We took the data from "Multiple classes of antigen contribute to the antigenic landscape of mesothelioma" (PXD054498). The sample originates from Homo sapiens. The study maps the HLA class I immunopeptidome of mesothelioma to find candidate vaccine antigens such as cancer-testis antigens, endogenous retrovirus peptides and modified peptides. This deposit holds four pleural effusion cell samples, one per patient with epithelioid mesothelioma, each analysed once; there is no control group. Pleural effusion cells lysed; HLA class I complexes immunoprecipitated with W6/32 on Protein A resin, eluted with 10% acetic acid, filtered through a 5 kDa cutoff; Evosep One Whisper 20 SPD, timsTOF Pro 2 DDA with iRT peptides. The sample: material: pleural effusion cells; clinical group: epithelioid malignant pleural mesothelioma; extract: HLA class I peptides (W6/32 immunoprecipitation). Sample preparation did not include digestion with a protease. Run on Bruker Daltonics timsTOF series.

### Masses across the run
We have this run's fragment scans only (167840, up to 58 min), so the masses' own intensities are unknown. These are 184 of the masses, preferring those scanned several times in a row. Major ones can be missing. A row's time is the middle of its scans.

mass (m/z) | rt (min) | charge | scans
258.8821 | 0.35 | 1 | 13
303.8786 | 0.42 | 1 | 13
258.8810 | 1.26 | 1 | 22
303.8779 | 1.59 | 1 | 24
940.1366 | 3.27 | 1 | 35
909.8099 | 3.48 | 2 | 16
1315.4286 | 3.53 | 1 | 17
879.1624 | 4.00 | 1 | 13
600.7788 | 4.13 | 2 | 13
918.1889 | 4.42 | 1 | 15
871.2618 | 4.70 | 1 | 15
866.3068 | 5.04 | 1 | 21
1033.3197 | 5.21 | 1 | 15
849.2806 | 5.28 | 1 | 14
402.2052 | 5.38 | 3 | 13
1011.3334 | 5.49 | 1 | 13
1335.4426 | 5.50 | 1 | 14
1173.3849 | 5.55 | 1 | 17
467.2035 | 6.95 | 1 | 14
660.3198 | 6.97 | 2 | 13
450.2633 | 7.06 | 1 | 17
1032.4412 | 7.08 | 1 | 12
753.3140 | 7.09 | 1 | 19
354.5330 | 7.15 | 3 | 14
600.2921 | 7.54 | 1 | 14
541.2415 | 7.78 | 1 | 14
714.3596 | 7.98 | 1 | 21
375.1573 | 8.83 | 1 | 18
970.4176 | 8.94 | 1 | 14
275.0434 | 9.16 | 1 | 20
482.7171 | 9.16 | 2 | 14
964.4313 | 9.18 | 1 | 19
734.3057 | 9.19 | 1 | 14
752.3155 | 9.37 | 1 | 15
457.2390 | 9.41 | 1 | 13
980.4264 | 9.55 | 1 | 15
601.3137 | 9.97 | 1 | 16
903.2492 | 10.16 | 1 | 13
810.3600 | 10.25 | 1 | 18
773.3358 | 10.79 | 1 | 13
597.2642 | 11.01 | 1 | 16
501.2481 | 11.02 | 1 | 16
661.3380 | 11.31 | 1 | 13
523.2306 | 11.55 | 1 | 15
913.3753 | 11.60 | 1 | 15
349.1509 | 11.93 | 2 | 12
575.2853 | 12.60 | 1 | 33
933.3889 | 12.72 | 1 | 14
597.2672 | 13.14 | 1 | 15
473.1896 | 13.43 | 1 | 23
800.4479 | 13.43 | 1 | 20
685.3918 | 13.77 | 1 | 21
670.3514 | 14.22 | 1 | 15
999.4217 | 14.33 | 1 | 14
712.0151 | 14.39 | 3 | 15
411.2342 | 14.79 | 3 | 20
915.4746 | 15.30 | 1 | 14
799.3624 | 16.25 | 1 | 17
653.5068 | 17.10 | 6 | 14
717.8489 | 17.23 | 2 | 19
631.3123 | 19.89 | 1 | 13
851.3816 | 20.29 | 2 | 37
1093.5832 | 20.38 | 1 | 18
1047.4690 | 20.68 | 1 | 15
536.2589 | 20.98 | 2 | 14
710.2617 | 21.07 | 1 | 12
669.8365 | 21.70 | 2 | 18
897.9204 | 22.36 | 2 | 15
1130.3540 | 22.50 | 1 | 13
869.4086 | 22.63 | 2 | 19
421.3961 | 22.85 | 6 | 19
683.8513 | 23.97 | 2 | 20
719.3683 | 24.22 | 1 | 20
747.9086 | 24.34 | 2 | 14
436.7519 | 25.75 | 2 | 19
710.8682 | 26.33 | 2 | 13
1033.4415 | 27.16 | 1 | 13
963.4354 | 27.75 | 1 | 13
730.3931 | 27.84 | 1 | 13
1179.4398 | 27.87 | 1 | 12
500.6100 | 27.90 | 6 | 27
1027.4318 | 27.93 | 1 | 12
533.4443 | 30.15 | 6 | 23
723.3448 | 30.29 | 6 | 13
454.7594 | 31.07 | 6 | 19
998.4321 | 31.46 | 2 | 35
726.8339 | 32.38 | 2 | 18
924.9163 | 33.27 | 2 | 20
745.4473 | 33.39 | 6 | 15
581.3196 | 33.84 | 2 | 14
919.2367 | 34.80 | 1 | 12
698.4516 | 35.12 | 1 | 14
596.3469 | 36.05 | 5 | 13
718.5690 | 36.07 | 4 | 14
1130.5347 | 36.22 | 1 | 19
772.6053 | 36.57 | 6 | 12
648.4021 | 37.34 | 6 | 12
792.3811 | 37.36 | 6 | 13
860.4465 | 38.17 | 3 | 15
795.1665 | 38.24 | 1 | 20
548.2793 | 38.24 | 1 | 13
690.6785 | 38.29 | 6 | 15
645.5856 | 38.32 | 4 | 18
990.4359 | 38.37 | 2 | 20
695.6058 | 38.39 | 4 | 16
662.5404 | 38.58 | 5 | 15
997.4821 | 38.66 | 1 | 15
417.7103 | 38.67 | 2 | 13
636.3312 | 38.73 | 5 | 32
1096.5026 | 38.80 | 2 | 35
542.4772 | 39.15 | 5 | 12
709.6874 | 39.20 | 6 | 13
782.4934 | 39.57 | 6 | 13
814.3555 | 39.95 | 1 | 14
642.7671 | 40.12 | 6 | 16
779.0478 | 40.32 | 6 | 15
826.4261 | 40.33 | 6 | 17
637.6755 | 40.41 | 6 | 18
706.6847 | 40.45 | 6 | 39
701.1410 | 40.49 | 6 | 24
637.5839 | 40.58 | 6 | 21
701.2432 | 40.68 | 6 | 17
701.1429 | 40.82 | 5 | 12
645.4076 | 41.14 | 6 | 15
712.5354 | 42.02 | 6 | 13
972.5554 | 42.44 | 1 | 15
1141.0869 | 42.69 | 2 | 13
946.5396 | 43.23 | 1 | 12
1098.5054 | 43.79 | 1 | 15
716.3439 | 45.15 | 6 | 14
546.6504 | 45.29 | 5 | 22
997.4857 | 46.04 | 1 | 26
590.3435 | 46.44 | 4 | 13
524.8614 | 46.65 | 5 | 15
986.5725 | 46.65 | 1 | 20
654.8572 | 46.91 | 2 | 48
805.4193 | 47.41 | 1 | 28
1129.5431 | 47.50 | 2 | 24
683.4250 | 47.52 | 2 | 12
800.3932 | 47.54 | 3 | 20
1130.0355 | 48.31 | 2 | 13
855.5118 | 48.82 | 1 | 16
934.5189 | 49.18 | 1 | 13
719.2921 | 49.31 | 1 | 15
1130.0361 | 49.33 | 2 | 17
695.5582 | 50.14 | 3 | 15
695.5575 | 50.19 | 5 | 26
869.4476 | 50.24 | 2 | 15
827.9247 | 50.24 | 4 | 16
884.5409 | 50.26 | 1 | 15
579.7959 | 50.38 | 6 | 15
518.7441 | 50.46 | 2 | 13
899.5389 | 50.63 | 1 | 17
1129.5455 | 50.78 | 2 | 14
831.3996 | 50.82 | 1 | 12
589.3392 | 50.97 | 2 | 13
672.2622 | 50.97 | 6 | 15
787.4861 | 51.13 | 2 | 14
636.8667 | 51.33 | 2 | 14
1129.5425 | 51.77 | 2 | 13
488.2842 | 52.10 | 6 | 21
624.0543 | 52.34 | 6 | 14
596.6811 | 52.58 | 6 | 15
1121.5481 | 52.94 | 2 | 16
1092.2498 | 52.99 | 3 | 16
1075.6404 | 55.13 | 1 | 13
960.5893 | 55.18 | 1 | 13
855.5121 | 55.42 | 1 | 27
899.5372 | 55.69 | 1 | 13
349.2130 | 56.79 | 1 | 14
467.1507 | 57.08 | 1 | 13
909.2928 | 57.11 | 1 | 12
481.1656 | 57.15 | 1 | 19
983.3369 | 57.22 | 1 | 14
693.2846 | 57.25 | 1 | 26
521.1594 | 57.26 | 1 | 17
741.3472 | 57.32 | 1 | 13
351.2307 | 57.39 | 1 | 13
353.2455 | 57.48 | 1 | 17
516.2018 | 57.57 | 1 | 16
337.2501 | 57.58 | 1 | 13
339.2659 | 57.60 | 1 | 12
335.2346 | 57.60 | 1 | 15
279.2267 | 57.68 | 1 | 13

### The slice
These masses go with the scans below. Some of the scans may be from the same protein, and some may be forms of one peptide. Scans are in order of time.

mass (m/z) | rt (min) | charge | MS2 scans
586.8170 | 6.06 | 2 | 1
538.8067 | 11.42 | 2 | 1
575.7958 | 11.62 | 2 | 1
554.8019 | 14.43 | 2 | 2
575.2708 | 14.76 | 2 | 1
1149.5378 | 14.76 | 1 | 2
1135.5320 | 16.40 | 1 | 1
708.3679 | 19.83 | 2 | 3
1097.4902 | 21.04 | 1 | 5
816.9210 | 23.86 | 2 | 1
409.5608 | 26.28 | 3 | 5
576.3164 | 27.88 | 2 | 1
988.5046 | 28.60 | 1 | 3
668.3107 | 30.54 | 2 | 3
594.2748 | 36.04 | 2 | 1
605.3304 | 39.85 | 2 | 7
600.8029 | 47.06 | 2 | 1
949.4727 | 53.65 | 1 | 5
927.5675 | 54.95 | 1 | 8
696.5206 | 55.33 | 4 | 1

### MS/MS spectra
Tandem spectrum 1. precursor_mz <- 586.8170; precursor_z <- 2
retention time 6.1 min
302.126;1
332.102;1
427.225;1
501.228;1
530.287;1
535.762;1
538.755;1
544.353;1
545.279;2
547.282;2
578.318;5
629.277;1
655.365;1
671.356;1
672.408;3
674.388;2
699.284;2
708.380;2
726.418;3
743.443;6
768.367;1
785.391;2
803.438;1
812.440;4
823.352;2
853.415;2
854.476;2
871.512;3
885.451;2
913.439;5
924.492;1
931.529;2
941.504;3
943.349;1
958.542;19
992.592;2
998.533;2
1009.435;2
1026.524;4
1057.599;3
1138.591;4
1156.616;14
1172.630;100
Marked peaks:
- 544.353: y4
- 672.408: y5
- 743.443: y6
- 871.512: y7
- 958.542: y8
- 1057.599: y9
- 302.126: b3
- 501.228: b5
- 629.277: b6
- 785.391: b7
- 913.439: b8
- 1026.524: b9
- 726.418: y6-NH3
- 854.476: y7-NH3
- 941.504: y8-NH3
- 768.367: b7-NH3
- 885.451: a8
- 998.533: a9
- 578.318: prec-NH3++
- 1172.630: prec
Putative peptide: DVSQAQRQIK
Conf.: 0.99
Alternatives: none
Likely interfering peptide: EIKEKVHKY (2+, m/z 587.33): y5 674.388, y6 803.438, y7 931.529, b8 992.592

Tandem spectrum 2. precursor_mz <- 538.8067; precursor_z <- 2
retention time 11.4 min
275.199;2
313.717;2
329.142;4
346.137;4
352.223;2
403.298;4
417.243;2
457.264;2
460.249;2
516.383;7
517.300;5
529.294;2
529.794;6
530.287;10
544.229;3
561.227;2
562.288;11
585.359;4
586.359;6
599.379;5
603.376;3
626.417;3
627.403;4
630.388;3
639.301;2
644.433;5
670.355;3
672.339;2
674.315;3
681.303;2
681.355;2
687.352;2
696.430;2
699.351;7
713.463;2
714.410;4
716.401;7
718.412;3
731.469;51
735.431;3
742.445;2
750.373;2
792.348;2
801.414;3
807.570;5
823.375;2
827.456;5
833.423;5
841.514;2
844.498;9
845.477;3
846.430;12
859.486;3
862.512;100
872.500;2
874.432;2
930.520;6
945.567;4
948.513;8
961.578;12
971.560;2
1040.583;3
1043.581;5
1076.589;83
Marked peaks:
- 275.199: y2
- 403.298: y3
- 516.383: y4
- 644.433: y5
- 731.469: y6
- 862.512: y7
- 961.578: y8
- 346.137: b3
- 561.227: b5
- 674.315: b6
- 930.520: b8
- 627.403: y5-NH3
- 713.463: y6-H2O
- 844.498: y7-H2O
- 845.477: y7-NH3
- 529.794: prec-H2O++
- 530.287: prec-NH3++
- 1076.589: prec
Putative peptide: DVMSQLKKK
Conf.: 0.99
Alternatives: none

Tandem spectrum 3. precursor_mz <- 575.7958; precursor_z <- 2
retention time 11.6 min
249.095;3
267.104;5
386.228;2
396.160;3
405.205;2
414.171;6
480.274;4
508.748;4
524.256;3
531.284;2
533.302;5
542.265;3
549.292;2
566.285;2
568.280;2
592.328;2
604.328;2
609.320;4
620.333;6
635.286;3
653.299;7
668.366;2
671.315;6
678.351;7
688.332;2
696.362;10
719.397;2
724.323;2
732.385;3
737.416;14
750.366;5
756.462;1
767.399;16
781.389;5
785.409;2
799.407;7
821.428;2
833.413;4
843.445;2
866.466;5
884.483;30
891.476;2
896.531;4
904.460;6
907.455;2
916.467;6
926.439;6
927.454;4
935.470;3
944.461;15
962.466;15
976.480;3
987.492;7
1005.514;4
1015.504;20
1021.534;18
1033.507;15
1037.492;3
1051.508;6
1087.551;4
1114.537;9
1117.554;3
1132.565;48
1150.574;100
Marked peaks:
- 480.274: y4
- 609.320: y5
- 737.416: y6
- 884.483: y7
- 1021.534: y8
- 267.104: b2
- 414.171: b3
- 542.265: b4
- 671.315: b5
- 799.407: b6
- 962.466: b7
- 1033.507: b8
- 719.397: y6-H2O
- 866.466: y7-H2O
- 249.095: b2-H2O
- 396.160: b3-H2O
- 524.256: b4-H2O
- 653.299: b5-H2O
- 781.389: b6-H2O
- 944.461: b7-H2O
- 1015.504: b8-H2O
- 508.748: b8-NH3++
- 1005.514: a8
- 1150.574: prec
- 405.205: int(FKE)
- 533.302: int(FKEK)
- 549.292: int(KEKY)
Putative peptide: EHFKEKYAV
Conf.: 0.99
Alternatives: none

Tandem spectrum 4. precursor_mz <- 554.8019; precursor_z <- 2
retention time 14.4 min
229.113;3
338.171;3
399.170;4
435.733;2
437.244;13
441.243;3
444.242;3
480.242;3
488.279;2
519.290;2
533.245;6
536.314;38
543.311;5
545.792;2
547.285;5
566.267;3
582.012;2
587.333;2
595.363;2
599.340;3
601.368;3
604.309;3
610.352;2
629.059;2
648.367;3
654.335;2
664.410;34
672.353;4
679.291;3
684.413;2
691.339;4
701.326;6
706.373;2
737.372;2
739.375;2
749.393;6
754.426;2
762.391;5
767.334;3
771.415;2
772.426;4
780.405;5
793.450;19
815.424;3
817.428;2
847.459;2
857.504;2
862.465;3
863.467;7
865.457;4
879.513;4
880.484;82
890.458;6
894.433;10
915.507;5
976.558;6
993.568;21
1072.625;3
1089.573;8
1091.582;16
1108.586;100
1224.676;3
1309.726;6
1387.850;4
Marked peaks:
- 338.171: y2
- 437.244: y3
- 536.314: y4
- 664.410: y5
- 793.450: y6
- 880.484: y7
- 993.568: y8
- 229.113: b2
- 672.353: b6
- 771.415: b7
- 519.290: y4-NH3
- 862.465: y7-H2O
- 863.467: y7-NH3
- 976.558: y8-NH3
- 488.279: y8-H2O++
- 654.335: b6-H2O
- 545.792: prec-H2O++
- 1108.586: prec
- 444.242: int(SEKV)
Putative peptide: DLSEKVVYR
Conf.: 0.99
Alternatives: none

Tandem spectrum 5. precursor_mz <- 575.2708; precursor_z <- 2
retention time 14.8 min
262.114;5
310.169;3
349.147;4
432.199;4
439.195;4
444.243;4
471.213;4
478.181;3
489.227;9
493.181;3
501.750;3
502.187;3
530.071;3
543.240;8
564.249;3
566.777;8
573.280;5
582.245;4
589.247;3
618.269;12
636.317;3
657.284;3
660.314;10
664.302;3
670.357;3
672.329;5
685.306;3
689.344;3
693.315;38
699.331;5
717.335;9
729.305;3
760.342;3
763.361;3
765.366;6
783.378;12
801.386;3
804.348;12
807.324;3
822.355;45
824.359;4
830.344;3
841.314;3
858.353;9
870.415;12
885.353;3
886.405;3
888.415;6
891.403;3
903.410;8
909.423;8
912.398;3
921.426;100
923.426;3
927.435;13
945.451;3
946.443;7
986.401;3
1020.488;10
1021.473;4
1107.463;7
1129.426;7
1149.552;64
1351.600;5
Marked peaks:
- 262.114: y2
- 349.147: y3
- 478.181: y4
- 693.315: y6
- 822.355: y7
- 921.426: y8
- 1020.488: y9
- 672.329: b6
- 801.386: b7
- 888.415: b8
- 945.451: b9
- 804.348: y7-H2O
- 903.410: y8-H2O
- 501.750: y9-H2O++
- 310.169: b3-H2O
- 783.378: b7-H2O
- 870.415: b8-H2O
- 927.435: b9-H2O
- 432.199: int(KSES)
- 444.243: int(VEKS)
Putative peptide: EVVEKSESGW
Conf.: 0.99
Alternatives: none

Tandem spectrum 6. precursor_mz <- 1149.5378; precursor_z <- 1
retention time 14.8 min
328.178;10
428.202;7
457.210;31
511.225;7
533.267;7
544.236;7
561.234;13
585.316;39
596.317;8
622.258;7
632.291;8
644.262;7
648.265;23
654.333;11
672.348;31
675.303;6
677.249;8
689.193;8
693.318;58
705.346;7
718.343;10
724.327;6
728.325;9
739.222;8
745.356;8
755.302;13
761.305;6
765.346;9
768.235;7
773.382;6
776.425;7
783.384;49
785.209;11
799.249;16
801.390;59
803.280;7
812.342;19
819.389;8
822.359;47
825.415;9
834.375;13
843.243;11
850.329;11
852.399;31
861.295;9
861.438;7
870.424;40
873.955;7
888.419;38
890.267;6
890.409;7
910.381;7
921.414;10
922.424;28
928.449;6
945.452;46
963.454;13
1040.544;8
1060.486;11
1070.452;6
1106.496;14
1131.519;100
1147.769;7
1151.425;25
Same neutral mass as scan 5, in a different charge state and at about the same time. Recurring here: scan 5's b7, b8, b9, y6, y7 and y8.
Marked peaks:
- 693.318: y6
- 822.359: y7
- 921.414: y8
- 328.178: b3
- 457.210: b4
- 585.316: b5
- 672.348: b6
- 801.390: b7
- 888.419: b8
- 945.452: b9
- 675.303: y6-H2O
- 654.333: b6-H2O
- 783.384: b7-H2O
- 870.424: b8-H2O
- 928.449: b9-NH3
- 1131.519: prec-H2O
Putative peptide: EVVEKSESGW
Conf.: 0.99
Alternatives: none

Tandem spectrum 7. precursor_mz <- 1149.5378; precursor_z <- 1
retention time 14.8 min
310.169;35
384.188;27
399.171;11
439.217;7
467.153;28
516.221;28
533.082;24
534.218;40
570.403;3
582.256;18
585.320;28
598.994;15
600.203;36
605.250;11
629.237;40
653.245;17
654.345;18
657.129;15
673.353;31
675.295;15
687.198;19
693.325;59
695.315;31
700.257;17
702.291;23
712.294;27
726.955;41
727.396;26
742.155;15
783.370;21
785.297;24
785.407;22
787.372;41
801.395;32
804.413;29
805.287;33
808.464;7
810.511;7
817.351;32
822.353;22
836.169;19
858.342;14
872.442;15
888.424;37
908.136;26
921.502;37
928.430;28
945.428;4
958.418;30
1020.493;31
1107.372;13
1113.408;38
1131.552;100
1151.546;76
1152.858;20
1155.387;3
The same precursor as scan 6 and at about the same time. Recurring here: that scan's b5, b7, b8, y6 and y7.
Marked peaks:
- 693.325: y6
- 822.353: y7
- 1020.493: y9
- 585.320: b5
- 801.395: b7
- 888.424: b8
- 675.295: y6-H2O
- 654.345: b6-H2O
- 783.370: b7-H2O
- 928.430: b9-NH3
Putative peptide: EVVEKSESGW
Conf.: 0.99
Alternatives: none

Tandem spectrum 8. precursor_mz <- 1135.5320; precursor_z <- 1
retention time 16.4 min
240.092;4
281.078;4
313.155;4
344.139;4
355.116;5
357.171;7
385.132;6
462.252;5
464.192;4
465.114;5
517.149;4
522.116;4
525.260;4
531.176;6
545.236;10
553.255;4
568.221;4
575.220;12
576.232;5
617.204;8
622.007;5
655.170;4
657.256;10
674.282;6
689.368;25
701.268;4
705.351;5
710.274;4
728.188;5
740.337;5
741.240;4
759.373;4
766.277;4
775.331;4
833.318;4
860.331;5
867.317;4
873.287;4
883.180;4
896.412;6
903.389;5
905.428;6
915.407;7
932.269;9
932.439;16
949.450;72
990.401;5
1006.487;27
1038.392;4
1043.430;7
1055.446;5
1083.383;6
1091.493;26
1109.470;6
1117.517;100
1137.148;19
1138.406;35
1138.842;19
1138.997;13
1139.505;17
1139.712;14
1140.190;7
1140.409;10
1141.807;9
Marked peaks:
- 462.252: y3
- 689.368: y5
- 905.428: y7
- 1006.487: y8
- 575.220: b5
- 674.282: b6
- 775.331: b7
- 657.256: b6-NH3
- 1117.517: prec-H2O
- 357.171: int(EQV)
- 576.232: b5 isotope
Putative peptide: ETSEQVTRW
Conf.: 0.99
Alternatives: none

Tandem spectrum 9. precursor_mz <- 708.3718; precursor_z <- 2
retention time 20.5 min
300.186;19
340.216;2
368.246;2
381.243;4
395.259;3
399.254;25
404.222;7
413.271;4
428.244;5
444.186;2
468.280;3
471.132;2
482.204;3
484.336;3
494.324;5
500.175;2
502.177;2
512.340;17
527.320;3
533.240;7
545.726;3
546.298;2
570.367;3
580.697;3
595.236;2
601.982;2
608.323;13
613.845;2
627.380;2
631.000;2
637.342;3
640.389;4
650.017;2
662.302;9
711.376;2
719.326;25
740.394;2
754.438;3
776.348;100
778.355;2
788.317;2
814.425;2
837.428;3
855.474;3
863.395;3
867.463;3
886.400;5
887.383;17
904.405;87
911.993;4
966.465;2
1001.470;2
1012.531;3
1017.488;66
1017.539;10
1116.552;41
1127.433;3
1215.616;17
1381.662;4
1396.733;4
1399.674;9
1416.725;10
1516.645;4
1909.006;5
Marked peaks:
- 404.222: y3
- 662.302: y5
- 719.326: y6
- 776.348: y7
- 904.405: y8
- 1017.488: y9
- 1116.552: y10
- 1215.616: y11
- 608.323: y11++
- 300.186: b3
- 399.254: b4
- 512.340: b5
- 640.389: b6
- 754.438: b8
- 1012.531: b10
- 886.400: y8-H2O
- 887.383: y8-NH3
- 444.186: y8-NH3++
- 381.243: b4-H2O
- 494.324: b5-H2O
Putative peptide: SIVVLQGGEETQR
Conf.: 0.99
Alternatives: none

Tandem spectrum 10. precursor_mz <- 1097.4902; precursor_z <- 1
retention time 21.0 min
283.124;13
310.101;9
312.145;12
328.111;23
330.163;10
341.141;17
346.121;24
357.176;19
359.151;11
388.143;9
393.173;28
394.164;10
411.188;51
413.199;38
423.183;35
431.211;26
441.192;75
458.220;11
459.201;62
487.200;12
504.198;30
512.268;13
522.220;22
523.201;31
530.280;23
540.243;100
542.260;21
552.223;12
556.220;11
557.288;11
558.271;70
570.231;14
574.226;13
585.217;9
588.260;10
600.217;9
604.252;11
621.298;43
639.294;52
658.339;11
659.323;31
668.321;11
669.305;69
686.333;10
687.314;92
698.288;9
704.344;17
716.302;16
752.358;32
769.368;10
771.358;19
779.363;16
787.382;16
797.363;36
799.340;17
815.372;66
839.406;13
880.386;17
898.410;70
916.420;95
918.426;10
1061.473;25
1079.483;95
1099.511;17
Marked peaks:
- 283.124: y2
- 411.188: y3
- 639.294: y5
- 839.406: y7
- 346.121: b3
- 459.201: b4
- 558.271: b5
- 687.314: b6
- 815.372: b7
- 916.420: b8
- 393.173: y3-H2O
- 522.220: y4-H2O
- 523.201: y4-NH3
- 441.192: b4-H2O
- 669.305: b6-H2O
- 797.363: b7-H2O
- 898.410: b8-H2O
- 431.211: a4
- 530.280: a5
- 659.323: a6
- 787.382: a7
- 1079.483: prec-H2O
- 330.163: int(ESI)
- 341.141: int(EQT-H2O)
- 357.176: int(VEQ)
- 359.151: int(EQT)
- 458.220: int(VEQT)
Putative peptide: EESIVEQTY
Conf.: 0.99
Alternatives: none

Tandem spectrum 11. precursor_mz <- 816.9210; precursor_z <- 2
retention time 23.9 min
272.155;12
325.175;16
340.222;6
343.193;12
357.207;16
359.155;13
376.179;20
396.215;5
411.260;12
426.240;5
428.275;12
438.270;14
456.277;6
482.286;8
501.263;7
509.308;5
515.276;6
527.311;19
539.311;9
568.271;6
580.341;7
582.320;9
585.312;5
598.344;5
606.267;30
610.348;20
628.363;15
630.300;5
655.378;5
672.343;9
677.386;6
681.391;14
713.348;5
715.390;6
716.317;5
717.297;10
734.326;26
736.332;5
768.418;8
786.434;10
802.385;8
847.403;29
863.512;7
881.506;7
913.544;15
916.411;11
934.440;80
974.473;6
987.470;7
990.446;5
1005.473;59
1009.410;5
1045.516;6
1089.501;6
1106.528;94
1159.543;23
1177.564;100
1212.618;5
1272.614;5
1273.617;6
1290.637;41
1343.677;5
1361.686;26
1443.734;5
Marked peaks:
- 376.179: y3
- 606.267: y5
- 734.326: y6
- 847.403: y7
- 934.440: y8
- 1005.473: y9
- 1106.528: y10
- 1177.564: y11
- 1290.637: y12
- 1361.686: y13
- 272.155: b3
- 343.193: b4
- 456.277: b5
- 527.311: b6
- 628.363: b7
- 786.434: b9
- 359.155: y3-NH3
- 716.317: y6-H2O
- 717.297: y6-NH3
- 916.411: y8-H2O
- 987.470: y9-H2O
- 1089.501: y10-NH3
- 1159.543: y11-H2O
- 1272.614: y12-H2O
- 1273.617: y12-NH3
- 1343.677: y13-H2O
- 672.343: y13-H2O++
- 1443.734: y14-NH3
- 325.175: b4-H2O
- 438.270: b5-H2O
- 509.308: b6-H2O
- 610.348: b7-H2O
- 681.391: b8-H2O
- 768.418: b9-H2O
- 881.506: b10-H2O
- 357.207: int(ALAT)
Putative peptide: TAVALATASLQTEKDN
Conf.: 0.99
Alternatives: none

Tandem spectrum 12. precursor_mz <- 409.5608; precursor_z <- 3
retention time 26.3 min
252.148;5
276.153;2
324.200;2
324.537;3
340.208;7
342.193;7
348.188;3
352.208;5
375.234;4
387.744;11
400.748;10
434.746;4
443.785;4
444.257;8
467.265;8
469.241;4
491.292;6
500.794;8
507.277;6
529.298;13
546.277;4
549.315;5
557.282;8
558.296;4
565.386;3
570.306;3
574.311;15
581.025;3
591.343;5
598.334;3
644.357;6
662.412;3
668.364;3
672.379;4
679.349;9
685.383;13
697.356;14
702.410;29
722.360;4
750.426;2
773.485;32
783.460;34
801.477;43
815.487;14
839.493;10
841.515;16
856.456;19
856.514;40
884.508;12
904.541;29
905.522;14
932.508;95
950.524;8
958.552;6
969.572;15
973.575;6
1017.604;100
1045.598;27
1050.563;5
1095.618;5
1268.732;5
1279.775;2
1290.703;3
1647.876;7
Marked peaks: nothing assigned
Putative peptide: not identified

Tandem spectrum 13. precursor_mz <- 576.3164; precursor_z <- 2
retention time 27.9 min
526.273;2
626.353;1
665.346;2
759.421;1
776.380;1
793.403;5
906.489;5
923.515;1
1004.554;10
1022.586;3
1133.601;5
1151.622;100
Marked peaks:
- 526.273: y4
- 923.515: y7
- 1022.586: y8
- 626.353: b5
- 665.346: y5-NH3
- 793.403: y6-NH3
- 906.489: y7-NH3
- 1151.622: prec
Putative peptide: EVLQRFRGF
Conf.: 0.90
Alternatives: none

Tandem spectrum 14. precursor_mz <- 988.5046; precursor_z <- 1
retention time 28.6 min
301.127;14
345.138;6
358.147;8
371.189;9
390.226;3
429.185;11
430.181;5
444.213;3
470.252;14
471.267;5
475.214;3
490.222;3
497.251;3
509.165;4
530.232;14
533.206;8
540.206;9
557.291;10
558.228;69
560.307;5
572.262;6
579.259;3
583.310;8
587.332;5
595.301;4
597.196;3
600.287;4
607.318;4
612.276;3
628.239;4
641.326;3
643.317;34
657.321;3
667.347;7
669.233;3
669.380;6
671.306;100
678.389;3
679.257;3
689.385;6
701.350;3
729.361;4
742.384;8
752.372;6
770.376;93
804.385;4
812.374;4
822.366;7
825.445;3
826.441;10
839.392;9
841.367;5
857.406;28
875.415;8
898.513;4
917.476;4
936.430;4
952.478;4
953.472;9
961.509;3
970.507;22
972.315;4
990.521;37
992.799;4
Marked peaks:
- 825.445: y8
- 301.127: b2
- 358.147: b3
- 429.185: b4
- 558.228: b5
- 671.306: b6
- 770.376: b7
- 857.406: b8
- 752.372: b7-H2O
- 839.392: b8-H2O
- 530.232: a5
- 643.317: a6
- 742.384: a7
- 371.189: int(GAEI)
- 430.181: b4 isotope
Putative peptide: YHGAEIVSL
Conf.: 0.99
Alternatives: none

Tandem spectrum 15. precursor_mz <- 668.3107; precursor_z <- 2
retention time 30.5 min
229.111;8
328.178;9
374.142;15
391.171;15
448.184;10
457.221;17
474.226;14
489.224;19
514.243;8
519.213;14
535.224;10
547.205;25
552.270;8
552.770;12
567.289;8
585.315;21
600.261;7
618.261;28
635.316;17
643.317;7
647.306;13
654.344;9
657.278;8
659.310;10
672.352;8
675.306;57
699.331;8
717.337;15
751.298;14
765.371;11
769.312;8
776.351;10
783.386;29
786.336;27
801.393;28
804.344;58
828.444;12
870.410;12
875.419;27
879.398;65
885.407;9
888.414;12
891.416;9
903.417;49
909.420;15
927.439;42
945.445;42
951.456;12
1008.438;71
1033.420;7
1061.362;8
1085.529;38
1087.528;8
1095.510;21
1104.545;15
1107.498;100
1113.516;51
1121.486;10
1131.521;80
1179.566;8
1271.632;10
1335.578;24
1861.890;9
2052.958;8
Against scan 6, the neutral mass is about 186.08 Da heavier. Recurring here: that scan's b3, b4, b5, b6, b7, b8 and b9. Moved by the same mass: scan 6's y6 to 879.398 (y7 here), y7 to 1008.438 (y8 here), y8 to 1107.498 (y9 here).
Marked peaks:
- 391.171: y2
- 448.184: y3
- 535.224: y4
- 751.298: y6
- 879.398: y7
- 1008.438: y8
- 1107.498: y9
- 229.111: b2
- 328.178: b3
- 457.221: b4
- 585.315: b5
- 672.352: b6
- 801.393: b7
- 888.414: b8
- 945.445: b9
- 1131.521: b10
- 654.344: b6-H2O
- 783.386: b7-H2O
- 870.410: b8-H2O
- 927.439: b9-H2O
- 1113.516: b10-H2O
- 659.310: prec-H2O++
Putative peptide: EVVEKSESGWW
Conf.: 0.99
Alternatives: none

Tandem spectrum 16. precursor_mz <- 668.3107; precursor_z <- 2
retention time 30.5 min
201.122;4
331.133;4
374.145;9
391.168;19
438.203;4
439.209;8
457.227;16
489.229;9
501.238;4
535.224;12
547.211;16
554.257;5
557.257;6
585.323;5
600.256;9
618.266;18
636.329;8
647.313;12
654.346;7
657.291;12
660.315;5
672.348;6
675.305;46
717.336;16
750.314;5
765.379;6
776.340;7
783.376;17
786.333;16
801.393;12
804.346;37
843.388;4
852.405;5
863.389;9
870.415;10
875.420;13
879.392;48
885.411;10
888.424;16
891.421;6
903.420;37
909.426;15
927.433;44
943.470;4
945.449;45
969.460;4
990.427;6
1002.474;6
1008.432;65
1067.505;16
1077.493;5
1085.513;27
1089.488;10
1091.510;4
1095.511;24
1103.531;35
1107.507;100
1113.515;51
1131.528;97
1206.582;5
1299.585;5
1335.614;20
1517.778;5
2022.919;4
Same precursor as scan 15 and at about the same time. The peaks in common include that scan's b8, b9, b10, y2, y4, y7, y8 and y9.
Marked peaks:
- 391.168: y2
- 535.224: y4
- 879.392: y7
- 1008.432: y8
- 1107.507: y9
- 554.257: y9++
- 1206.582: y10
- 457.227: b4
- 585.323: b5
- 672.348: b6
- 801.393: b7
- 888.424: b8
- 945.449: b9
- 1131.528: b10
- 990.427: y8-H2O
- 1089.488: y9-H2O
- 439.209: b4-H2O
- 654.346: b6-H2O
- 783.376: b7-H2O
- 870.415: b8-H2O
- 927.433: b9-H2O
- 1113.515: b10-H2O
- 557.257: b10-H2O++
- 201.122: a2
- 1103.531: a10
- 1335.614: prec
- 331.133: int(SGW)
Putative peptide: EVVEKSESGWW
Conf.: 0.99
Alternatives: none

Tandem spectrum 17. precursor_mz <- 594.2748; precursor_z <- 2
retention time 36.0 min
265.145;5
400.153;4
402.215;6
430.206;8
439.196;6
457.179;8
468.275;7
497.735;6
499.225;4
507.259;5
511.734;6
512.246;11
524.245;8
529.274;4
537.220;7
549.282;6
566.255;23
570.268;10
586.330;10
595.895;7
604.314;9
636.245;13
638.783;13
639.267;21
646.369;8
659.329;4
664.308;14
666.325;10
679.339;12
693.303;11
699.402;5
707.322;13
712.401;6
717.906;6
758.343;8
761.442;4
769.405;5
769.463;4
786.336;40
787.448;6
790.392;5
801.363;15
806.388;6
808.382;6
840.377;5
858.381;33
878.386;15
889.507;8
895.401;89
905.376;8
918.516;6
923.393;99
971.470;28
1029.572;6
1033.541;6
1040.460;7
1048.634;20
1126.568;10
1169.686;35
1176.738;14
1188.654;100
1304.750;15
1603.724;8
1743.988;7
Marked peaks:
- 402.215: y3
- 549.282: y4
- 664.308: y5
- 801.363: y6
- 858.381: y7
- 971.470: y8
- 524.245: b5
- 639.267: b6
- 786.336: b7
- 923.393: b8
- 511.734: b9++
- 840.377: y7-H2O
- 905.376: b8-H2O
- 758.343: a7
- 895.401: a8
- 400.153: int(HDF)
- 457.179: int(GHDF)
- 499.225: int(DFHV)
- 537.220: int(HDFH)
Putative peptide: DTLGHDFHVF
Conf.: 0.99
Alternatives: none

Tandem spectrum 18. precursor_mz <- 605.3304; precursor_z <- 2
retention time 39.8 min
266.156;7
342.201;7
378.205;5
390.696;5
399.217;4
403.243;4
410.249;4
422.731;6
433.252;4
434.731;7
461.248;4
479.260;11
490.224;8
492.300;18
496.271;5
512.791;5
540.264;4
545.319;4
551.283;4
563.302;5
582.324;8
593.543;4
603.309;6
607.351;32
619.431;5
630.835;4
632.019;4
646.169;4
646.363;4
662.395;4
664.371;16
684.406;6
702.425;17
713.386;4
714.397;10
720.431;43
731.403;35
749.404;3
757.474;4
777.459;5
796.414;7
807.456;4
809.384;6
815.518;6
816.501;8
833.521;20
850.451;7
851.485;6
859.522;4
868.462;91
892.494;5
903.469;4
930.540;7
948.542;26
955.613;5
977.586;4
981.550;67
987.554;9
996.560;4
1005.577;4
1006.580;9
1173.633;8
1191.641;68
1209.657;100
Marked peaks:
- 490.224: y4
- 603.309: y5
- 731.403: y6
- 868.462: y7
- 434.731: y7++
- 981.550: y8
- 342.201: b3
- 479.260: b4
- 607.351: b5
- 720.431: b6
- 833.521: b7
- 948.542: b8
- 1005.577: b9
- 713.386: y6-H2O
- 850.451: y7-H2O
- 461.248: b4-H2O
- 702.425: b6-H2O
- 815.518: b7-H2O
- 816.501: b7-NH3
- 930.540: b8-H2O
- 987.554: b9-H2O
- 1209.657: prec
- 266.156: int(HK)
- 399.217: int(LLDG)
Putative peptide: EVIHKLLDGW
Conf.: 0.99
Alternatives: none

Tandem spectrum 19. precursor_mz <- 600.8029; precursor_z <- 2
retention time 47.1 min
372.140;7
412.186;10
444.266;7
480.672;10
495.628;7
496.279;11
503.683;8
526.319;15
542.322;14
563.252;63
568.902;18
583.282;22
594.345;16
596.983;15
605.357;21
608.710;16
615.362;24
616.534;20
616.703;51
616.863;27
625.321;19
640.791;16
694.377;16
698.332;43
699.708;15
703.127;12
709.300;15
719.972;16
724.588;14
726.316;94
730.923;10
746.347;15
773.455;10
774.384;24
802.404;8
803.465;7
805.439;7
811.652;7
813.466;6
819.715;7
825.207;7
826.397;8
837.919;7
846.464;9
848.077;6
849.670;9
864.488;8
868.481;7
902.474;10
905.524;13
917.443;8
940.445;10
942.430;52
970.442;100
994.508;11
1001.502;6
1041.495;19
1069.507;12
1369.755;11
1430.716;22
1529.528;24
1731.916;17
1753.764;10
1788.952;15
Marked peaks: nothing assigned
Putative peptide: no reliable match

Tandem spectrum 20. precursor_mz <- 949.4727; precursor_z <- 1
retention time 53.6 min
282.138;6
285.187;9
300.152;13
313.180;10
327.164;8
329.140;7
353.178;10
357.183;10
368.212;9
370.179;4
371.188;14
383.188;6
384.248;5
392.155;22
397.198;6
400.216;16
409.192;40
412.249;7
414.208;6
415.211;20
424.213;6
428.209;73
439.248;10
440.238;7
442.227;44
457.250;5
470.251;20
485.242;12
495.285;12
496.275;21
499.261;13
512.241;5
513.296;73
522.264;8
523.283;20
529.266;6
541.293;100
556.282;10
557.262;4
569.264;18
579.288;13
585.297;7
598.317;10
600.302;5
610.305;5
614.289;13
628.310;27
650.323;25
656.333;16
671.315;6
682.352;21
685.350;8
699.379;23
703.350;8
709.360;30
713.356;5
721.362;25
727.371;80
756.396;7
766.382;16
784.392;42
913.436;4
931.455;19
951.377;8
Marked peaks:
- 522.264: y4
- 579.288: y5
- 650.323: y6
- 721.362: y7
- 300.152: b3
- 371.188: b4
- 428.209: b5
- 541.293: b6
- 727.371: b7
- 784.392: b8
- 353.178: b4-H2O
- 523.283: b6-H2O
- 709.360: b7-H2O
- 766.382: b8-H2O
- 400.216: a5
- 513.296: a6
- 699.379: a7
- 756.396: a8
- 931.455: prec-H2O
- 313.180: int(AAGI)
- 357.183: int(GIW)
- 414.208: int(GIWG)
Putative peptide: EVAAGIWGF
Conf.: 0.99
Alternatives: none

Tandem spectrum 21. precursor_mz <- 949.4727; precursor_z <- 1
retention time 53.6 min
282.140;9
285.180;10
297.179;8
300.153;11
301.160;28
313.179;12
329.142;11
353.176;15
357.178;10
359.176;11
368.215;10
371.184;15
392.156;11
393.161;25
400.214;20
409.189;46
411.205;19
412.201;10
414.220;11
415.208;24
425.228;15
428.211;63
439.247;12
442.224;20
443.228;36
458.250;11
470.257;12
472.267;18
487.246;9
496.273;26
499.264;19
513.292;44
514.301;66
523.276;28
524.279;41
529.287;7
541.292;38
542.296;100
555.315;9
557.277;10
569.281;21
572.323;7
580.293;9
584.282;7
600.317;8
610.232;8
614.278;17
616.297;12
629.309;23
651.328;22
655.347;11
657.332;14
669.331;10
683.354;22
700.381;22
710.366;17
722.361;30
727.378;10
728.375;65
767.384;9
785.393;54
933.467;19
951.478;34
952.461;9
The same precursor as scan 20 and at about the same time. Recurring here: that scan's b3, b4, b5, b6 and b7.
Marked peaks:
- 409.189: y3
- 300.153: b3
- 371.184: b4
- 428.211: b5
- 541.292: b6
- 727.378: b7
- 353.176: b4-H2O
- 523.276: b6-H2O
- 400.214: a5
- 513.292: a6
Putative peptide: EVAAGIWGF
Conf.: 0.99
Alternatives: none

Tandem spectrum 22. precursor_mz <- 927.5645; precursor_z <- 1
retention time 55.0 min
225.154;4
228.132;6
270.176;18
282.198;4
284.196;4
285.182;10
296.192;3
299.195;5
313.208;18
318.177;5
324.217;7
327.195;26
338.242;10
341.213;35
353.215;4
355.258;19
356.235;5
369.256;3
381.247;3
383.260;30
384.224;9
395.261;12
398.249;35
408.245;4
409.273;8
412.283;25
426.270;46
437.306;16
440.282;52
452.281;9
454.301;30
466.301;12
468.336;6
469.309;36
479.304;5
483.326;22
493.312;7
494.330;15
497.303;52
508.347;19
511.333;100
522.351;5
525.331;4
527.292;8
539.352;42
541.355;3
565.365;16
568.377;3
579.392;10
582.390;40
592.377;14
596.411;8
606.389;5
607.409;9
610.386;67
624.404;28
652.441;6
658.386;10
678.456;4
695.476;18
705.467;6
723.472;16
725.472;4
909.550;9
Marked peaks:
- 318.177: y2
- 658.386: y6
- 270.176: b3
- 383.260: b4
- 440.282: b5
- 539.352: b6
- 610.386: b7
- 723.472: b8
- 592.377: b7-H2O
- 705.467: b8-H2O
- 412.283: a5
- 582.390: a7
- 695.476: a8
- 909.550: prec-H2O
- 228.132: int(GVA)
- 284.196: int(ILG)
- 341.213: int(LGVA)
Putative peptide: GVILGVALW
Conf.: 0.99
Alternatives: none

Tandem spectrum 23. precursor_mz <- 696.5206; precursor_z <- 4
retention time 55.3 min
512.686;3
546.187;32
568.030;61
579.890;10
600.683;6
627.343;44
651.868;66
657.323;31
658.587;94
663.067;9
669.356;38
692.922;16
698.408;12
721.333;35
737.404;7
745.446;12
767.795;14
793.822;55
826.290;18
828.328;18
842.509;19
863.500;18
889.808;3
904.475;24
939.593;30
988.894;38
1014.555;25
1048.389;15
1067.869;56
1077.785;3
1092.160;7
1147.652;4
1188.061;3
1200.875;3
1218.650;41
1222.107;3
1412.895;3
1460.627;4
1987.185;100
Marked peaks: nothing assigned
Putative peptide: not identified

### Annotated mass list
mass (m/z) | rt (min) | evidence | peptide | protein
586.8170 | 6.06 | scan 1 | DVSQAQRQIK | NCF1B (or a close relative)
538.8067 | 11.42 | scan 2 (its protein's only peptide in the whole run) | DVMSQLKKK | DDX27 (rests on one peptide)
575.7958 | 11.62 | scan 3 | EHFKEKYAV | PEPD
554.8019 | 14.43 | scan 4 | DLSEKVVYR | NCF1B (or a close relative)
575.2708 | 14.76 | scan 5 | EVVEKSESGW | NCF1B (or a close relative)
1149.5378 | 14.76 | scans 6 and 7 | EVVEKSESGW | NCF1B (or a close relative)
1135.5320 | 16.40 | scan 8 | ETSEQVTRW | GABPA
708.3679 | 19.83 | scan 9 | SIVVLQGGEETQR | PEPD
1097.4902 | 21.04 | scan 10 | EESIVEQTY | GABPA
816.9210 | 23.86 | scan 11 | TAVALATASLQTEKDN | GABPA
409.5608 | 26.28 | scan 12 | no label | -
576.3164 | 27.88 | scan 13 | EVLQRFRGF | PEPD
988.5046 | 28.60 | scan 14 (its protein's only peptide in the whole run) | YHGAEIVSL | C3orf38 (rests on one peptide)
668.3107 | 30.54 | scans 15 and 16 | EVVEKSESGWW | NCF1B (or a close relative)
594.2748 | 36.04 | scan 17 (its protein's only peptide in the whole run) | DTLGHDFHVF | BCAS3 (rests on one peptide)
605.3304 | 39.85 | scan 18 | EVIHKLLDGW | NCF1B (or a close relative)
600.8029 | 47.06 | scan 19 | no label | -
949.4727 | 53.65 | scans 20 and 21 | EVAAGIWGF | CD81
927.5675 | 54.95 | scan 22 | GVILGVALW | CD81
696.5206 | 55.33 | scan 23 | no label | -

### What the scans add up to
- Scans 1, 4, 5, 6, 7, 15, 16 and 18: 5 peptides of Putative neutrophil cytosol factor 1B (NCF1B, A6NI72). These scans cover residues 35-43, 185-195, 255-264 and 287-296 of its 391 residues. Each could also come from a close relative.
- Scans 3, 9 and 13: 3 peptides of Xaa-Pro dipeptidase (PEPD, P12955). These scans cover residues 44-56, 115-123 and 438-446 of its 493 residues.
- Scans 8, 10 and 11: 3 peptides of GA-binding protein alpha chain (GABPA, Q06546). These scans cover residues 24-32, 158-166 and 439-454 of its 454 residues.
- Scans 20, 21 and 22: 2 peptides of CD81 antigen (CD81, P60033). These scans cover residues 26-34 and 105-113 of its 236 residues.